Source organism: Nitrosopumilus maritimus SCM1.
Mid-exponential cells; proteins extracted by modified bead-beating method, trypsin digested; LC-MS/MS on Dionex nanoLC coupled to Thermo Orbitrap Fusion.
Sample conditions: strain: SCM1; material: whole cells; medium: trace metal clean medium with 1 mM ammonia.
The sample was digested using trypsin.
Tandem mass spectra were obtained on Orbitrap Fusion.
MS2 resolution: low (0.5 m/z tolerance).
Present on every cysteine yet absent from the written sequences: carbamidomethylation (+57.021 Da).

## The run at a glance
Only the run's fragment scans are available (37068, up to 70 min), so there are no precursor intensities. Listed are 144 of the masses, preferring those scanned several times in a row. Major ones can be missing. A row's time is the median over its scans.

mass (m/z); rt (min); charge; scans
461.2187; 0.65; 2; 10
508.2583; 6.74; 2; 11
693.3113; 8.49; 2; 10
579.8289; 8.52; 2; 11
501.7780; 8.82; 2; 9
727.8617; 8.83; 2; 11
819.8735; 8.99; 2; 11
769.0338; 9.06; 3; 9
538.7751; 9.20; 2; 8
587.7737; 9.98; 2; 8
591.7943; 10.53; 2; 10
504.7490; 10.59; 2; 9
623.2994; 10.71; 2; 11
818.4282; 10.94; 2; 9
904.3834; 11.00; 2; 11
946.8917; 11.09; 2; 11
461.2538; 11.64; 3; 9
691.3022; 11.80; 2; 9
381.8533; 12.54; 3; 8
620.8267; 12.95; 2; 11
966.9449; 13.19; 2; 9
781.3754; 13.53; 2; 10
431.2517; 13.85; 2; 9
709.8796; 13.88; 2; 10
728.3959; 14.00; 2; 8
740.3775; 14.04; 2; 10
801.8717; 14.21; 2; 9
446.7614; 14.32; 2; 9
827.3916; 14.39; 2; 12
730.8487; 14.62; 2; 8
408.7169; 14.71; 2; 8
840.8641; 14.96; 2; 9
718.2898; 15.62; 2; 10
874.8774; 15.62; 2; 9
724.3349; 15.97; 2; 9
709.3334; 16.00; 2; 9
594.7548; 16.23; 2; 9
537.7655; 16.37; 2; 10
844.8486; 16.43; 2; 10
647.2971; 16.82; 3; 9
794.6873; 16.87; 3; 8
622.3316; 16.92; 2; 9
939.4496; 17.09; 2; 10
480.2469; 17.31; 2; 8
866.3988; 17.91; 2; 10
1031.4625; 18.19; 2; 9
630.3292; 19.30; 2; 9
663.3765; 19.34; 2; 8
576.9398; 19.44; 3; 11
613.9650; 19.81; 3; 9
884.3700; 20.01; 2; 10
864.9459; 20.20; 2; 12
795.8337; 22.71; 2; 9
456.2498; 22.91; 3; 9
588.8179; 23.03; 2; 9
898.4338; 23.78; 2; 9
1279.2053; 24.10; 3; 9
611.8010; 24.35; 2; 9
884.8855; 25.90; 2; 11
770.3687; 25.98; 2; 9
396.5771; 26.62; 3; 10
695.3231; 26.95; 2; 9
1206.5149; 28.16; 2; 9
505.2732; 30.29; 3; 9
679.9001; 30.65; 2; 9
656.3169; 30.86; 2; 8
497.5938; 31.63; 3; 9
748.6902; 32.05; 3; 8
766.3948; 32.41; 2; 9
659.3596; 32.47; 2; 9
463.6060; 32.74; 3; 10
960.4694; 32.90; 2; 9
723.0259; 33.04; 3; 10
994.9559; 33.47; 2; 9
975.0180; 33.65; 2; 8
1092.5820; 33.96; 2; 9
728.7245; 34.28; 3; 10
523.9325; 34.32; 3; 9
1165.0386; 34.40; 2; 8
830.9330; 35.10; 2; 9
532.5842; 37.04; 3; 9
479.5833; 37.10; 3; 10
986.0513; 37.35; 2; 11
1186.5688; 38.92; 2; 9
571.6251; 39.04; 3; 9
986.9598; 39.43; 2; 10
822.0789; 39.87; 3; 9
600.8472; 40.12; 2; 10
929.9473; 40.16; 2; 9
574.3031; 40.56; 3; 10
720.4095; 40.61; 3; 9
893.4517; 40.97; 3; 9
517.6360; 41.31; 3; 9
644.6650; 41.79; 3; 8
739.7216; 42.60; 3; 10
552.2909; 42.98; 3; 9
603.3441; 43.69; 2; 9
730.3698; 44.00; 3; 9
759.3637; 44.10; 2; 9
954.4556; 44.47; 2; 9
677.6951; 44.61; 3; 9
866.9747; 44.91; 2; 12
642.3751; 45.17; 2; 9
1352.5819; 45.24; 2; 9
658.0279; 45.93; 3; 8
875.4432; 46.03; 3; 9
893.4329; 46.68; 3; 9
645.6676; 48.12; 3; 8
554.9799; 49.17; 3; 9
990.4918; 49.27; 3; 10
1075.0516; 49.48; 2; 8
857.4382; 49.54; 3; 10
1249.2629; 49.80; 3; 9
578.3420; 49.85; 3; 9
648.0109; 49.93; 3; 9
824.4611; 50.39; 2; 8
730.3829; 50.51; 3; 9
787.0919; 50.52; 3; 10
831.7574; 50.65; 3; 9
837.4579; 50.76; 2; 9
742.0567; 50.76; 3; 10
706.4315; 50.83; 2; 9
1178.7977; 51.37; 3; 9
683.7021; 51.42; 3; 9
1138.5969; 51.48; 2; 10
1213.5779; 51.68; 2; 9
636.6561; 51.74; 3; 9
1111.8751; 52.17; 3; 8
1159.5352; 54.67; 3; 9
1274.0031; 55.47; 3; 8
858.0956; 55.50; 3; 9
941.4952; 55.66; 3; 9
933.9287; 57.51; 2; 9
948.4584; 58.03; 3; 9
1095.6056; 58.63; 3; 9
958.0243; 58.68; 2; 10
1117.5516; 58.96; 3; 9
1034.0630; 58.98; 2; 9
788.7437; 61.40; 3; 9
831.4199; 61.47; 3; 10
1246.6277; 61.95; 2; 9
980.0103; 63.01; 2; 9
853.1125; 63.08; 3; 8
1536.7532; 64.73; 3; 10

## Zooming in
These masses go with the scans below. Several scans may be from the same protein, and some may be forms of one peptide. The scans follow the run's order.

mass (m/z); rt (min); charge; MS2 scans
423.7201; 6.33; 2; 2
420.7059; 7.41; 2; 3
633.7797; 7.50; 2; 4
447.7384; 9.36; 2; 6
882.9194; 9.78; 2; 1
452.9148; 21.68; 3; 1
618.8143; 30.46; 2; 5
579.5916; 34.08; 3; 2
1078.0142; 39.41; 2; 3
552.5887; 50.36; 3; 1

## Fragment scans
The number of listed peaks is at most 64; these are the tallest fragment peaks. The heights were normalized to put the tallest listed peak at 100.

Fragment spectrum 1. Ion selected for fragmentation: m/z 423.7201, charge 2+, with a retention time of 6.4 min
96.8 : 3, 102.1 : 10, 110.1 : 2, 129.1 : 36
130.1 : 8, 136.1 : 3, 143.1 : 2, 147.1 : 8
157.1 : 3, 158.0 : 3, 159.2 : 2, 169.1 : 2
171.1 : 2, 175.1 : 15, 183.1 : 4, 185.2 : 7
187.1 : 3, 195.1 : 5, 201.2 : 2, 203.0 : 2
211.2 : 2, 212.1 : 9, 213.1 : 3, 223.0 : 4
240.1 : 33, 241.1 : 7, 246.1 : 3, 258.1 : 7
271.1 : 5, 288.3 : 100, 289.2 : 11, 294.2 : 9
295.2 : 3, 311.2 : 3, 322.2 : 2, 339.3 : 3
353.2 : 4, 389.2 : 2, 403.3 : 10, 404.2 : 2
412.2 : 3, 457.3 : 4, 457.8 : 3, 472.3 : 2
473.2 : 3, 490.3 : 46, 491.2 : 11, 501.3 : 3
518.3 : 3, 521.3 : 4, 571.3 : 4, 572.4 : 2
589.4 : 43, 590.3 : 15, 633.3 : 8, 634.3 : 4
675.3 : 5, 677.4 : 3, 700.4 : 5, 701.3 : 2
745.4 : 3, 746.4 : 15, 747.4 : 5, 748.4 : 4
Identified fragments:
m/z 175.1: y(1)
m/z 288.3: y(2)
m/z 403.3: y(3)
m/z 490.3: y(4)
m/z 589.4: y(5)
m/z 258.1: b(2)
m/z 157.1: y(1)-H2O
m/z 472.3: y(4)-H2O
m/z 473.2: y(4)-NH3
m/z 571.3: y(5)-H2O
m/z 700.4: y(6)-NH3
m/z 240.1: b(2)-H2O
m/z 339.3: b(3)-H2O
m/z 102.1: a(1)
m/z 404.2: y(3) isotope
m/z 491.2: y(4) isotope
m/z 590.3: y(5) isotope
m/z 701.3: y(6)-NH3 isotope
Proposed sequence: EQVSDIR [secure, 99%]
Source protein: Uncharacterized protein (Nmar_0046, A9A537)

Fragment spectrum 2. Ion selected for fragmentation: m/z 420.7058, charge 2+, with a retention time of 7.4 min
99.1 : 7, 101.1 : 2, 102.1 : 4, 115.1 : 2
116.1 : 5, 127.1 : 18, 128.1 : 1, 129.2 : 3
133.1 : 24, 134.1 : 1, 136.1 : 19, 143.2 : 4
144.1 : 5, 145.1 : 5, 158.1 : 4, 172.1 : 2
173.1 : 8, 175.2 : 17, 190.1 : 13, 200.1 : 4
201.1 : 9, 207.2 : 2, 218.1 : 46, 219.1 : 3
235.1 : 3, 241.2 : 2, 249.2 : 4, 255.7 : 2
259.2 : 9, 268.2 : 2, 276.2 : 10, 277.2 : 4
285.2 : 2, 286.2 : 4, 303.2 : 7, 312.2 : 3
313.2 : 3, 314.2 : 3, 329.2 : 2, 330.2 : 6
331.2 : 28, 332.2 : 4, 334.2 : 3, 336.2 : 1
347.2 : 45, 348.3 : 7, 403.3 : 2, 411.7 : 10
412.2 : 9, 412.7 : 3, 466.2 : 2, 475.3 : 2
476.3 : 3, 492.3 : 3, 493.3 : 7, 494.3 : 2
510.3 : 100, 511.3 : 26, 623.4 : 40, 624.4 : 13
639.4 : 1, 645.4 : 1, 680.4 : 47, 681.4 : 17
Identified fragments:
m/z 175.2: y(1)
m/z 276.2: y(2)
m/z 347.2: y(3)
m/z 510.3: y(4)
m/z 623.4: y(5)
m/z 312.2: y(5)++
m/z 680.4: y(6)
m/z 218.1: b(2)
m/z 331.2: b(3)
m/z 158.1: y(1)-NH3
m/z 259.2: y(2)-NH3
m/z 329.2: y(3)-H2O
m/z 330.2: y(3)-NH3
m/z 492.3: y(4)-H2O
m/z 493.3: y(4)-NH3
m/z 200.1: b(2)-H2O
m/z 201.1: b(2)-NH3
m/z 313.2: b(3)-H2O
m/z 476.3: b(4)-H2O
m/z 133.1: a(1)
m/z 190.1: a(2)
m/z 303.2: a(3)
m/z 411.7: parent-H2O++
m/z 136.1: Y immonium
m/z 511.3: y(4) isotope
m/z 624.4: y(5) isotope
m/z 681.4: y(6) isotope
Proposed sequence: CGLYATR [secure, 99%]
Source protein: Uncharacterized protein (Nmar_0046, A9A537)

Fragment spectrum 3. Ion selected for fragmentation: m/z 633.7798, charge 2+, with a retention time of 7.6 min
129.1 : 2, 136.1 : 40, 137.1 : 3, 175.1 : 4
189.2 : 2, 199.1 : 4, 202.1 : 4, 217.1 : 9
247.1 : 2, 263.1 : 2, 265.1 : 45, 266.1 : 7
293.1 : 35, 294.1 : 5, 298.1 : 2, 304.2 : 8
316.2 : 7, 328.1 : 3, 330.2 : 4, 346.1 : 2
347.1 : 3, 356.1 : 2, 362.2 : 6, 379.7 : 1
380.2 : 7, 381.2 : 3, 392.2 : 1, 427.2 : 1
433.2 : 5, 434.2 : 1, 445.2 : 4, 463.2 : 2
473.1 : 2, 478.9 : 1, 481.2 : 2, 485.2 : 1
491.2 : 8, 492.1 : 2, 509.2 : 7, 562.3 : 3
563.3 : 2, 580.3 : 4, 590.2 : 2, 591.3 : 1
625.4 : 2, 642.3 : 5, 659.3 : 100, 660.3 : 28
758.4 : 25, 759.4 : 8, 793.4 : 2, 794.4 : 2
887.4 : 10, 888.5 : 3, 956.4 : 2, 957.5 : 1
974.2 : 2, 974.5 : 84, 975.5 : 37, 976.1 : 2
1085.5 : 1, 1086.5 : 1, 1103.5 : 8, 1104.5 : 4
Identified fragments:
m/z 175.1: y(1)
m/z 304.2: y(2)
m/z 433.2: y(3)
m/z 562.3: y(4)
m/z 659.3: y(5)
m/z 330.2: y(5)++
m/z 758.4: y(6)
m/z 887.4: y(7)
m/z 974.5: y(8)
m/z 1103.5: y(9)
m/z 293.1: b(2)
m/z 380.2: b(3)
m/z 509.2: b(4)
m/z 642.3: y(5)-NH3
m/z 362.2: b(3)-H2O
m/z 491.2: b(4)-H2O
m/z 265.1: a(2)
m/z 481.2: a(4)
m/z 580.3: a(5)
m/z 434.2: y(3) isotope
m/z 492.1: b(4)-H2O isotope
m/z 660.3: y(5) isotope
m/z 759.4: y(6) isotope
m/z 888.5: y(7) isotope
m/z 975.5: y(8) isotope
m/z 1104.5: y(9) isotope
Proposed sequence: YESEVPEEER [secure, 99%]
Source protein: Uncharacterized protein (Nmar_0046, A9A537)

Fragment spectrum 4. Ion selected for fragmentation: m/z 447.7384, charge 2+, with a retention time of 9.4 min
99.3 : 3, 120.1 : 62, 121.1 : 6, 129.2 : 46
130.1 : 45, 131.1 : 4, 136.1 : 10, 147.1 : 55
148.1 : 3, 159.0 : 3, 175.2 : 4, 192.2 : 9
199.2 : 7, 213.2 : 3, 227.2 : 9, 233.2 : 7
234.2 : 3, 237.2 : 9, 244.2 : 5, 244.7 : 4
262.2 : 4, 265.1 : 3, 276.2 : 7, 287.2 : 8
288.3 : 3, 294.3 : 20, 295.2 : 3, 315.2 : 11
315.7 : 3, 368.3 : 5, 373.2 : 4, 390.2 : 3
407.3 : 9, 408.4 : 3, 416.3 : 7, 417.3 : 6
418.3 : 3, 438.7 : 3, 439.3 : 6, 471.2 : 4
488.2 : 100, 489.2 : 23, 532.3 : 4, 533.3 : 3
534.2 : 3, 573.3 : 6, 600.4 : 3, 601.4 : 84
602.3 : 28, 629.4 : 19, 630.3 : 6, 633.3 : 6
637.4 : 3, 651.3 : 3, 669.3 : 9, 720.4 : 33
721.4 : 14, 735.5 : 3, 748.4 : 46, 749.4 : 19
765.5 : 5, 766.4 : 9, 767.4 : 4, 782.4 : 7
Identified fragments:
m/z 147.1: y(1)
m/z 294.3: y(2)
m/z 407.3: y(3)
m/z 651.3: y(5)
m/z 244.2: b(2)
m/z 373.2: b(3)
m/z 488.2: b(4)
m/z 601.4: b(5)
m/z 748.4: b(6)
m/z 129.2: y(1)-H2O
m/z 276.2: y(2)-H2O
m/z 633.3: y(5)-H2O
m/z 227.2: b(2)-NH3
m/z 471.2: b(4)-NH3
m/z 573.3: a(5)
m/z 120.1: F immonium
m/z 408.4: y(3) isotope
m/z 489.2: b(4) isotope
m/z 602.3: b(5) isotope
m/z 749.4: b(6) isotope
Proposed sequence: SREDLFK [secure, 99%]
Source protein: Uncharacterized protein (Nmar_0046, A9A537)

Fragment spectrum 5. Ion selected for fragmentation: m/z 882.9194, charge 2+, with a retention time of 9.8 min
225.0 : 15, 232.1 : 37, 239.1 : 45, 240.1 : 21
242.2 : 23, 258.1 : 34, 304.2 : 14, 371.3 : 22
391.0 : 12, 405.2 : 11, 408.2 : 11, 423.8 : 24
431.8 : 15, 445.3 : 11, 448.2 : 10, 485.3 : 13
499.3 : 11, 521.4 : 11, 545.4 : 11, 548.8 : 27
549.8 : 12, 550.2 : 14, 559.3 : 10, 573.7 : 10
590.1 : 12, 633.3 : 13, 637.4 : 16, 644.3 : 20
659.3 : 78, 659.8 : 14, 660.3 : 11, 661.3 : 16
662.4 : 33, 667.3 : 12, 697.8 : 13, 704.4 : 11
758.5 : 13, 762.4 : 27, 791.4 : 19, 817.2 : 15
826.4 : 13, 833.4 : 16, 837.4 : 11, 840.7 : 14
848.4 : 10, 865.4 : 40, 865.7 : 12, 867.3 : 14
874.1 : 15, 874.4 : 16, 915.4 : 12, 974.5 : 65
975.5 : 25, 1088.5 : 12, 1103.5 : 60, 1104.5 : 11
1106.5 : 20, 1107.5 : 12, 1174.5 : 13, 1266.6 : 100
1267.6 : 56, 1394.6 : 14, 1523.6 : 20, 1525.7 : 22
Compared with scan 3, this peptide measures about 498.28 Da heavier. Recurring here: scan 3's y(2), y(5), y(6), y(8) and y(9). Shifted by that mass: that scan's b(2) to 791.4 (b(6) here).
Identified fragments:
m/z 304.2: y(2)
m/z 659.3: y(5)
m/z 758.5: y(6)
m/z 974.5: y(8)
m/z 1103.5: y(9)
m/z 1266.6: y(10)
m/z 1394.6: y(11)
m/z 697.8: y(11)++
m/z 1523.6: y(12)
m/z 762.4: y(12)++
m/z 826.4: y(13)++
m/z 242.2: b(2)
m/z 371.3: b(3)
m/z 499.3: b(4)
m/z 662.4: b(5)
m/z 791.4: b(6)
m/z 1106.5: b(9)
m/z 644.3: b(5)-H2O
m/z 1088.5: b(9)-H2O
m/z 874.1: parent-H2O++
m/z 975.5: y(8) isotope
m/z 1104.5: y(9) isotope
m/z 1107.5: b(9) isotope
m/z 1267.6: y(10) isotope
Proposed sequence: IQEKYESEVPEEER [secure, 99%]
Source protein: Uncharacterized protein (Nmar_0046, A9A537)

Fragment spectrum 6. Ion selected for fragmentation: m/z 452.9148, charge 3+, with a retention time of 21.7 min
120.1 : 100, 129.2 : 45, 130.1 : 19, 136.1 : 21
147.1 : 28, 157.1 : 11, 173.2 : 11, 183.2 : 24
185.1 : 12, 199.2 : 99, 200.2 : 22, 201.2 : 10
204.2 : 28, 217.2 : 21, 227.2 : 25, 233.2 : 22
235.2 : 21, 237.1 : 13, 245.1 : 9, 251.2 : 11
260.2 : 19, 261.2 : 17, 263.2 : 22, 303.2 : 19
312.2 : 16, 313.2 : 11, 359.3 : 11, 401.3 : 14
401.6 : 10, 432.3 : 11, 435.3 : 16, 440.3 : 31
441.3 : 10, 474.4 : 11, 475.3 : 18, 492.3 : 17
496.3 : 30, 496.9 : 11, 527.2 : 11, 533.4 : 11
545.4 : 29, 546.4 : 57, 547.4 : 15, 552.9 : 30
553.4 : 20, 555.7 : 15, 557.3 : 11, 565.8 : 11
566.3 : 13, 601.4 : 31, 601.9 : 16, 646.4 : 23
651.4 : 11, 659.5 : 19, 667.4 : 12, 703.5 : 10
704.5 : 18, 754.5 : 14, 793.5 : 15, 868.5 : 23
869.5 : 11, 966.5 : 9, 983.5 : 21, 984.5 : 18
Identified fragments:
m/z 147.1: y(1)
m/z 204.2: y(2)
m/z 303.2: y(3)
m/z 440.3: y(4)
m/z 553.4: y(5)
m/z 667.4: y(6)
m/z 754.5: y(7)
m/z 868.5: y(8)
m/z 983.5: y(9)
m/z 492.3: y(9)++
m/z 565.8: y(10)++
m/z 227.2: b(2)
m/z 129.2: y(1)-H2O
m/z 966.5: y(9)-NH3
m/z 199.2: a(2)
m/z 120.1: F immonium
m/z 441.3: y(4) isotope
m/z 869.5: y(8) isotope
Proposed sequence: IIFDNSNIHVGK [secure, 99%]
Source protein: Peptidase C26 (Nmar_0661, A9A3C8)

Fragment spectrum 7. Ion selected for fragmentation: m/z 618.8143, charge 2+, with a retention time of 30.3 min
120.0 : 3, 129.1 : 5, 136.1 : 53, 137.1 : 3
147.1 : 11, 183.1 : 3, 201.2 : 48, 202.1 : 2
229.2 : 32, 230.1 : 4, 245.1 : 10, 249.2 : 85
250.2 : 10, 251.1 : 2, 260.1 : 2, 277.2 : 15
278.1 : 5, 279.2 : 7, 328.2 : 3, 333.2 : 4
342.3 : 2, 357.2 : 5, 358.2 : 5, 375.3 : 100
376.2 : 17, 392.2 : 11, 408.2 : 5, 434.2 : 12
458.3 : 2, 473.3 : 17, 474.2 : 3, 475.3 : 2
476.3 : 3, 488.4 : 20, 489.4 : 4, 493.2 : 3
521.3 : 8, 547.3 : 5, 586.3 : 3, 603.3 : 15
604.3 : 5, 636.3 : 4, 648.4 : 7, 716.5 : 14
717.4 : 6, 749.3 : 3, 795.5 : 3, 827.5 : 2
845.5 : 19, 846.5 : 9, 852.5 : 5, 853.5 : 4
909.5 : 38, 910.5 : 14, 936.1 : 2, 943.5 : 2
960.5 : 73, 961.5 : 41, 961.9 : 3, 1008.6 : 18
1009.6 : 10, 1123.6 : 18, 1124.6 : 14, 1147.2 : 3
Identified fragments:
m/z 147.1: y(1)
m/z 375.3: y(3)
m/z 488.4: y(4)
m/z 603.3: y(5)
m/z 716.5: y(6)
m/z 845.5: y(7)
m/z 960.5: y(8)
m/z 1123.6: y(9)
m/z 277.2: b(2)
m/z 392.2: b(3)
m/z 521.3: b(4)
m/z 749.3: b(6)
m/z 129.1: y(1)-H2O
m/z 357.2: y(3)-H2O
m/z 358.2: y(3)-NH3
m/z 586.3: y(5)-NH3
m/z 827.5: y(7)-H2O
m/z 943.5: y(8)-NH3
m/z 249.2: a(2)
m/z 493.2: a(4)
m/z 136.1: Y immonium
m/z 376.2: y(3) isotope
m/z 489.4: y(4) isotope
m/z 604.3: y(5) isotope
m/z 717.4: y(6) isotope
m/z 846.5: y(7) isotope
m/z 961.5: y(8) isotope
m/z 1124.6: y(9) isotope
Proposed sequence: LYDEIDIPMK [secure, 99%]
Source protein: Uncharacterized protein (Nmar_0046, A9A537)

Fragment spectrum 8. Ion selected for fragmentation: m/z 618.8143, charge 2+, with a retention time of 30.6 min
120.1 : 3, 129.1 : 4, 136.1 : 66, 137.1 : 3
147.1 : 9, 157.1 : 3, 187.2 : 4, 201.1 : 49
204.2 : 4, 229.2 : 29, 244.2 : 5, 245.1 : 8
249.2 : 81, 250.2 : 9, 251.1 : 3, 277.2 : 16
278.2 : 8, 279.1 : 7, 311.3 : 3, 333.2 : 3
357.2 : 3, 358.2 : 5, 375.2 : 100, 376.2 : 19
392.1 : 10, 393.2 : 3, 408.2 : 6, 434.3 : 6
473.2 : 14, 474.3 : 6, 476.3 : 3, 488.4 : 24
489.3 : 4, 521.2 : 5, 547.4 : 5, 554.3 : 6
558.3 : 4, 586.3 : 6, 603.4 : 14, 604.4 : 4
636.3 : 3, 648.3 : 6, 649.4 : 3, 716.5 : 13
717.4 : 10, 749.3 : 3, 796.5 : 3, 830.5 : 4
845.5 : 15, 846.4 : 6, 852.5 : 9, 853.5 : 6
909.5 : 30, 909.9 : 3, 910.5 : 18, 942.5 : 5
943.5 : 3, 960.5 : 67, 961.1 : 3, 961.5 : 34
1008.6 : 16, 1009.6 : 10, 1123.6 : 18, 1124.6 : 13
The same precursor as scan 7 and at about the same time. Recurring here: that scan's y(1), y(3), y(4), y(5), y(6), y(7), y(8) and y(9).
Identified fragments:
m/z 147.1: y(1)
m/z 278.2: y(2)
m/z 375.2: y(3)
m/z 488.4: y(4)
m/z 603.4: y(5)
m/z 716.5: y(6)
m/z 845.5: y(7)
m/z 960.5: y(8)
m/z 1123.6: y(9)
m/z 277.2: b(2)
m/z 392.1: b(3)
m/z 521.2: b(4)
m/z 749.3: b(6)
m/z 129.1: y(1)-H2O
m/z 357.2: y(3)-H2O
m/z 358.2: y(3)-NH3
m/z 586.3: y(5)-NH3
m/z 249.2: a(2)
m/z 136.1: Y immonium
m/z 376.2: y(3) isotope
m/z 393.2: b(3) isotope
m/z 489.3: y(4) isotope
m/z 604.4: y(5) isotope
m/z 846.4: y(7) isotope
m/z 1124.6: y(9) isotope
Proposed sequence: LYDEIDIPMK [secure, 99%]
Source protein: Uncharacterized protein (Nmar_0046, A9A537)

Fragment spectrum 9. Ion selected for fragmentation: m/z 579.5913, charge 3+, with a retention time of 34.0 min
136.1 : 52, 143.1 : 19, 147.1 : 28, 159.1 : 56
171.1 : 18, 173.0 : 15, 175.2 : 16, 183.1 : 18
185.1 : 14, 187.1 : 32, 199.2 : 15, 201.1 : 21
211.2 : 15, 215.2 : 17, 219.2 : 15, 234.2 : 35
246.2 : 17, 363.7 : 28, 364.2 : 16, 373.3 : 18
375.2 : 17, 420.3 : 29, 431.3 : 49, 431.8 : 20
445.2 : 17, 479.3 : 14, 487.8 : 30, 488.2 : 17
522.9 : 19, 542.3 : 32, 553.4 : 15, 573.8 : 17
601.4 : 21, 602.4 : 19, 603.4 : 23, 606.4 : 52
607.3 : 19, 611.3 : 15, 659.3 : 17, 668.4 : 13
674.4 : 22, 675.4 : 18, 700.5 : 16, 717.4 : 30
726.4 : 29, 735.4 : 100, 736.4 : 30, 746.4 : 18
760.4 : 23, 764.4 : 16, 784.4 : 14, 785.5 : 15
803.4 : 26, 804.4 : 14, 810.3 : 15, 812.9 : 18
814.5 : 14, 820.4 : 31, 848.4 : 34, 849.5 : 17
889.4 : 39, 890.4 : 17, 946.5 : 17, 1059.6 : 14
Identified fragments:
m/z 147.1: y(1)
m/z 234.2: y(2)
m/z 420.3: y(3)
m/z 606.4: y(4)
m/z 735.4: y(5)
m/z 848.4: y(6)
m/z 611.3: b(5)
m/z 726.4: b(6)
m/z 363.7: b(6)++
m/z 889.4: b(7)
m/z 445.2: b(7)++
m/z 659.3: b(10)++
m/z 717.4: y(5)-H2O
m/z 479.3: b(4)-NH3
m/z 573.8: parent-H2O+++
m/z 136.1: Y immonium
m/z 159.1: W immonium
m/z 607.3: y(4) isotope
m/z 736.4: y(5) isotope
m/z 849.5: y(6) isotope
m/z 890.4: b(7) isotope
Proposed sequence: DDKHDDYLEWWSK [secure, 99%]
Source protein: Uncharacterized protein (Nmar_0046, A9A537)

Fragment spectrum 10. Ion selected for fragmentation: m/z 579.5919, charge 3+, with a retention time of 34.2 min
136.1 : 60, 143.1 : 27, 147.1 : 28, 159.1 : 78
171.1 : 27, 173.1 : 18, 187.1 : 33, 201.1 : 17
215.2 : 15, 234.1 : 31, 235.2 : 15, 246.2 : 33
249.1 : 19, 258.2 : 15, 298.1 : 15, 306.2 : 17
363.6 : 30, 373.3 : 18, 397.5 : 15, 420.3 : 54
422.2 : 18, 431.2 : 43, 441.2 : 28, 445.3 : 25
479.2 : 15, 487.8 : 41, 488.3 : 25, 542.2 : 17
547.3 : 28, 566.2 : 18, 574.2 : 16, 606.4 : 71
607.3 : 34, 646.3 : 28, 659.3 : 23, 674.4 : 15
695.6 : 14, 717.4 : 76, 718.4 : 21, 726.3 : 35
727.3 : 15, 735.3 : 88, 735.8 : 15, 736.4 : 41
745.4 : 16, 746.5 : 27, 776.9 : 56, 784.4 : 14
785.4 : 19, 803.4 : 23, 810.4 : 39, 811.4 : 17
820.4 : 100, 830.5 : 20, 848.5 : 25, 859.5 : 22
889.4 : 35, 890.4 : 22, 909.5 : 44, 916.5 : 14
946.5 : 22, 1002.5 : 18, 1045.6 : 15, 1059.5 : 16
The same precursor as scan 9 and at about the same time. Shared peaks include that scan's b(7)++, b(10)++, y(1), y(2), y(3), y(4), y(5) and y(6).
Identified fragments:
m/z 147.1: y(1)
m/z 234.1: y(2)
m/z 420.3: y(3)
m/z 606.4: y(4)
m/z 735.3: y(5)
m/z 848.5: y(6)
m/z 306.2: b(5)++
m/z 726.3: b(6)
m/z 363.6: b(6)++
m/z 889.4: b(7)
m/z 445.3: b(7)++
m/z 1002.5: b(8)
m/z 566.2: b(9)++
m/z 659.3: b(10)++
m/z 479.2: b(4)-NH3
m/z 136.1: Y immonium
m/z 159.1: W immonium
m/z 607.3: y(4) isotope
m/z 727.3: b(6) isotope
m/z 890.4: b(7) isotope
Proposed sequence: DDKHDDYLEWWSK [secure, 99%]
Source protein: Uncharacterized protein (Nmar_0046, A9A537)

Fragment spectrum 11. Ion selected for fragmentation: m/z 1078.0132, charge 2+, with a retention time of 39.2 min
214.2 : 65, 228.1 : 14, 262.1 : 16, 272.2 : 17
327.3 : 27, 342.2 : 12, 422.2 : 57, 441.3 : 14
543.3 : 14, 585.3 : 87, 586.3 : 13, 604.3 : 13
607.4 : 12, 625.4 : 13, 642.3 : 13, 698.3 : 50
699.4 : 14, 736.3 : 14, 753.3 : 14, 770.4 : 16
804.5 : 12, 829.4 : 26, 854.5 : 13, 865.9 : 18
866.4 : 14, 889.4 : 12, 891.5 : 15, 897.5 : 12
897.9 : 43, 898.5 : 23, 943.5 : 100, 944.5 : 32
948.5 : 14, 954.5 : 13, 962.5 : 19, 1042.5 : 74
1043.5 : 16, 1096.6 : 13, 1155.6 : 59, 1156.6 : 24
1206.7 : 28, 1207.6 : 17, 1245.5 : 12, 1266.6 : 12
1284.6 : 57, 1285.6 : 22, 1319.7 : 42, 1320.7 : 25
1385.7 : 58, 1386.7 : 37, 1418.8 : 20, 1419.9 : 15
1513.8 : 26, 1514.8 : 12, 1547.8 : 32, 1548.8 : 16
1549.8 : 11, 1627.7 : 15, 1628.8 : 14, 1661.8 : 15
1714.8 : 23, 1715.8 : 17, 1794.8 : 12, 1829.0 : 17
Identified fragments:
m/z 262.1: y(2)
m/z 422.2: y(3)
m/z 585.3: y(4)
m/z 698.3: y(5)
m/z 829.4: y(6)
m/z 943.5: y(7)
m/z 1042.5: y(8)
m/z 1155.6: y(9)
m/z 1284.6: y(10)
m/z 1385.7: y(11)
m/z 1513.8: y(12)
m/z 1627.7: y(13)
m/z 1714.8: y(14)
m/z 1829.0: y(15)
m/z 214.2: b(2)
m/z 327.3: b(3)
m/z 441.3: b(4)
m/z 642.3: b(6)
m/z 770.4: b(7)
m/z 1266.6: y(10)-H2O
m/z 962.5: y(16)-H2O++
m/z 625.4: b(6)-NH3
m/z 753.3: b(7)-NH3
m/z 854.5: b(8)-NH3
m/z 1096.6: b(10)-NH3
m/z 586.3: y(4) isotope
m/z 699.4: y(5) isotope
m/z 944.5: y(7) isotope
m/z 1043.5: y(8) isotope
m/z 1156.6: y(9) isotope
m/z 1285.6: y(10) isotope
m/z 1386.7: y(11) isotope
m/z 1514.8: y(12) isotope
m/z 1628.8: y(13) isotope
Proposed sequence: VNLNSNQTELVNMLYCDK [secure, 99%]
Source protein: Peptidase C26 (Nmar_0661, A9A3C8)

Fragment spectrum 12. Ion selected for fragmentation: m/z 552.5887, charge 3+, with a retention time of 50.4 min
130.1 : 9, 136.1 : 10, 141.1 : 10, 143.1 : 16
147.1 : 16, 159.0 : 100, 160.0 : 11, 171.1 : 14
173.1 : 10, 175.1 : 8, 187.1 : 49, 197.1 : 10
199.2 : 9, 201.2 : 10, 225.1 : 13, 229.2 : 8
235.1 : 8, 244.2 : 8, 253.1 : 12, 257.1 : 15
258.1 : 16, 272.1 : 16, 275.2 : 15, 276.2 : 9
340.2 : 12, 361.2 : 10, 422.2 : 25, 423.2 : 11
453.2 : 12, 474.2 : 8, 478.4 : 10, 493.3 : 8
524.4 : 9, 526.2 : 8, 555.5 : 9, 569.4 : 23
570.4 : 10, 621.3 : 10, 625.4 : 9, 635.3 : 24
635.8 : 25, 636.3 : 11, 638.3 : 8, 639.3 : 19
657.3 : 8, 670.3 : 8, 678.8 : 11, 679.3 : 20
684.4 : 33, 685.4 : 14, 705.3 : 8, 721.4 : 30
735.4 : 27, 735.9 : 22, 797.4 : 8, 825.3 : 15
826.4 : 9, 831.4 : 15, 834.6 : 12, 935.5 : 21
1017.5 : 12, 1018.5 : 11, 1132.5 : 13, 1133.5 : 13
Identified fragments:
m/z 147.1: y(1)
m/z 275.2: y(2)
m/z 422.2: y(3)
m/z 569.4: y(4)
m/z 684.4: y(5)
m/z 831.4: y(6)
m/z 1017.5: y(7)
m/z 1132.5: y(8)
m/z 635.8: y(9)++
m/z 678.8: y(10)++
m/z 453.2: y(10)+++
m/z 735.4: y(11)++
m/z 187.1: b(2)
m/z 524.4: b(5)
m/z 639.3: b(6)
m/z 825.3: b(7)
m/z 130.1: y(1)-NH3
m/z 257.1: y(2)-H2O
m/z 258.1: y(2)-NH3
m/z 621.3: b(6)-H2O
m/z 272.1: a(3)
m/z 797.4: a(7)
m/z 570.4: y(4) isotope
m/z 685.4: y(5) isotope
m/z 826.4: b(7) isotope
Proposed sequence: DALSHDWFDFFQK [secure, 99%]
Source protein: Peptidase C26 (Nmar_0661, A9A3C8)

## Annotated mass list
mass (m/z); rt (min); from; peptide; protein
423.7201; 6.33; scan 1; EQVSDIR; Uncharacterized protein (A9A537)
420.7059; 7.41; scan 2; CGLYATR; Uncharacterized protein (A9A537)
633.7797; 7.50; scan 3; YESEVPEEER; Uncharacterized protein (A9A537)
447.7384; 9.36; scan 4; SREDLFK; Uncharacterized protein (A9A537)
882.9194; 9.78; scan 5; IQEKYESEVPEEER; Uncharacterized protein (A9A537)
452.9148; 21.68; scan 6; IIFDNSNIHVGK; Peptidase C26 (A9A3C8)
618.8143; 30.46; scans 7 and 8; LYDEIDIPMK; Uncharacterized protein (A9A537)
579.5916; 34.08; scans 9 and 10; DDKHDDYLEWWSK; Uncharacterized protein (A9A537)
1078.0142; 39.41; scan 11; VNLNSNQTELVNMLYCDK; Peptidase C26 (A9A3C8)
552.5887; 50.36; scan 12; DALSHDWFDFFQK; Peptidase C26 (A9A3C8)

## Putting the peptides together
- Scans 1, 2, 3, 4, 5, 7, 8, 9 and 10: 7 peptides of Uncharacterized protein (Nmar_0046, A9A537). These scans cover residues 15-45, 59-72 and 83-95 of its 103 residues.
- Scans 6, 11 and 12: 3 peptides of Peptidase C26 (Nmar_0661, A9A3C8). These scans cover residues 22-34, 111-122 and 193-210 of its 212 residues.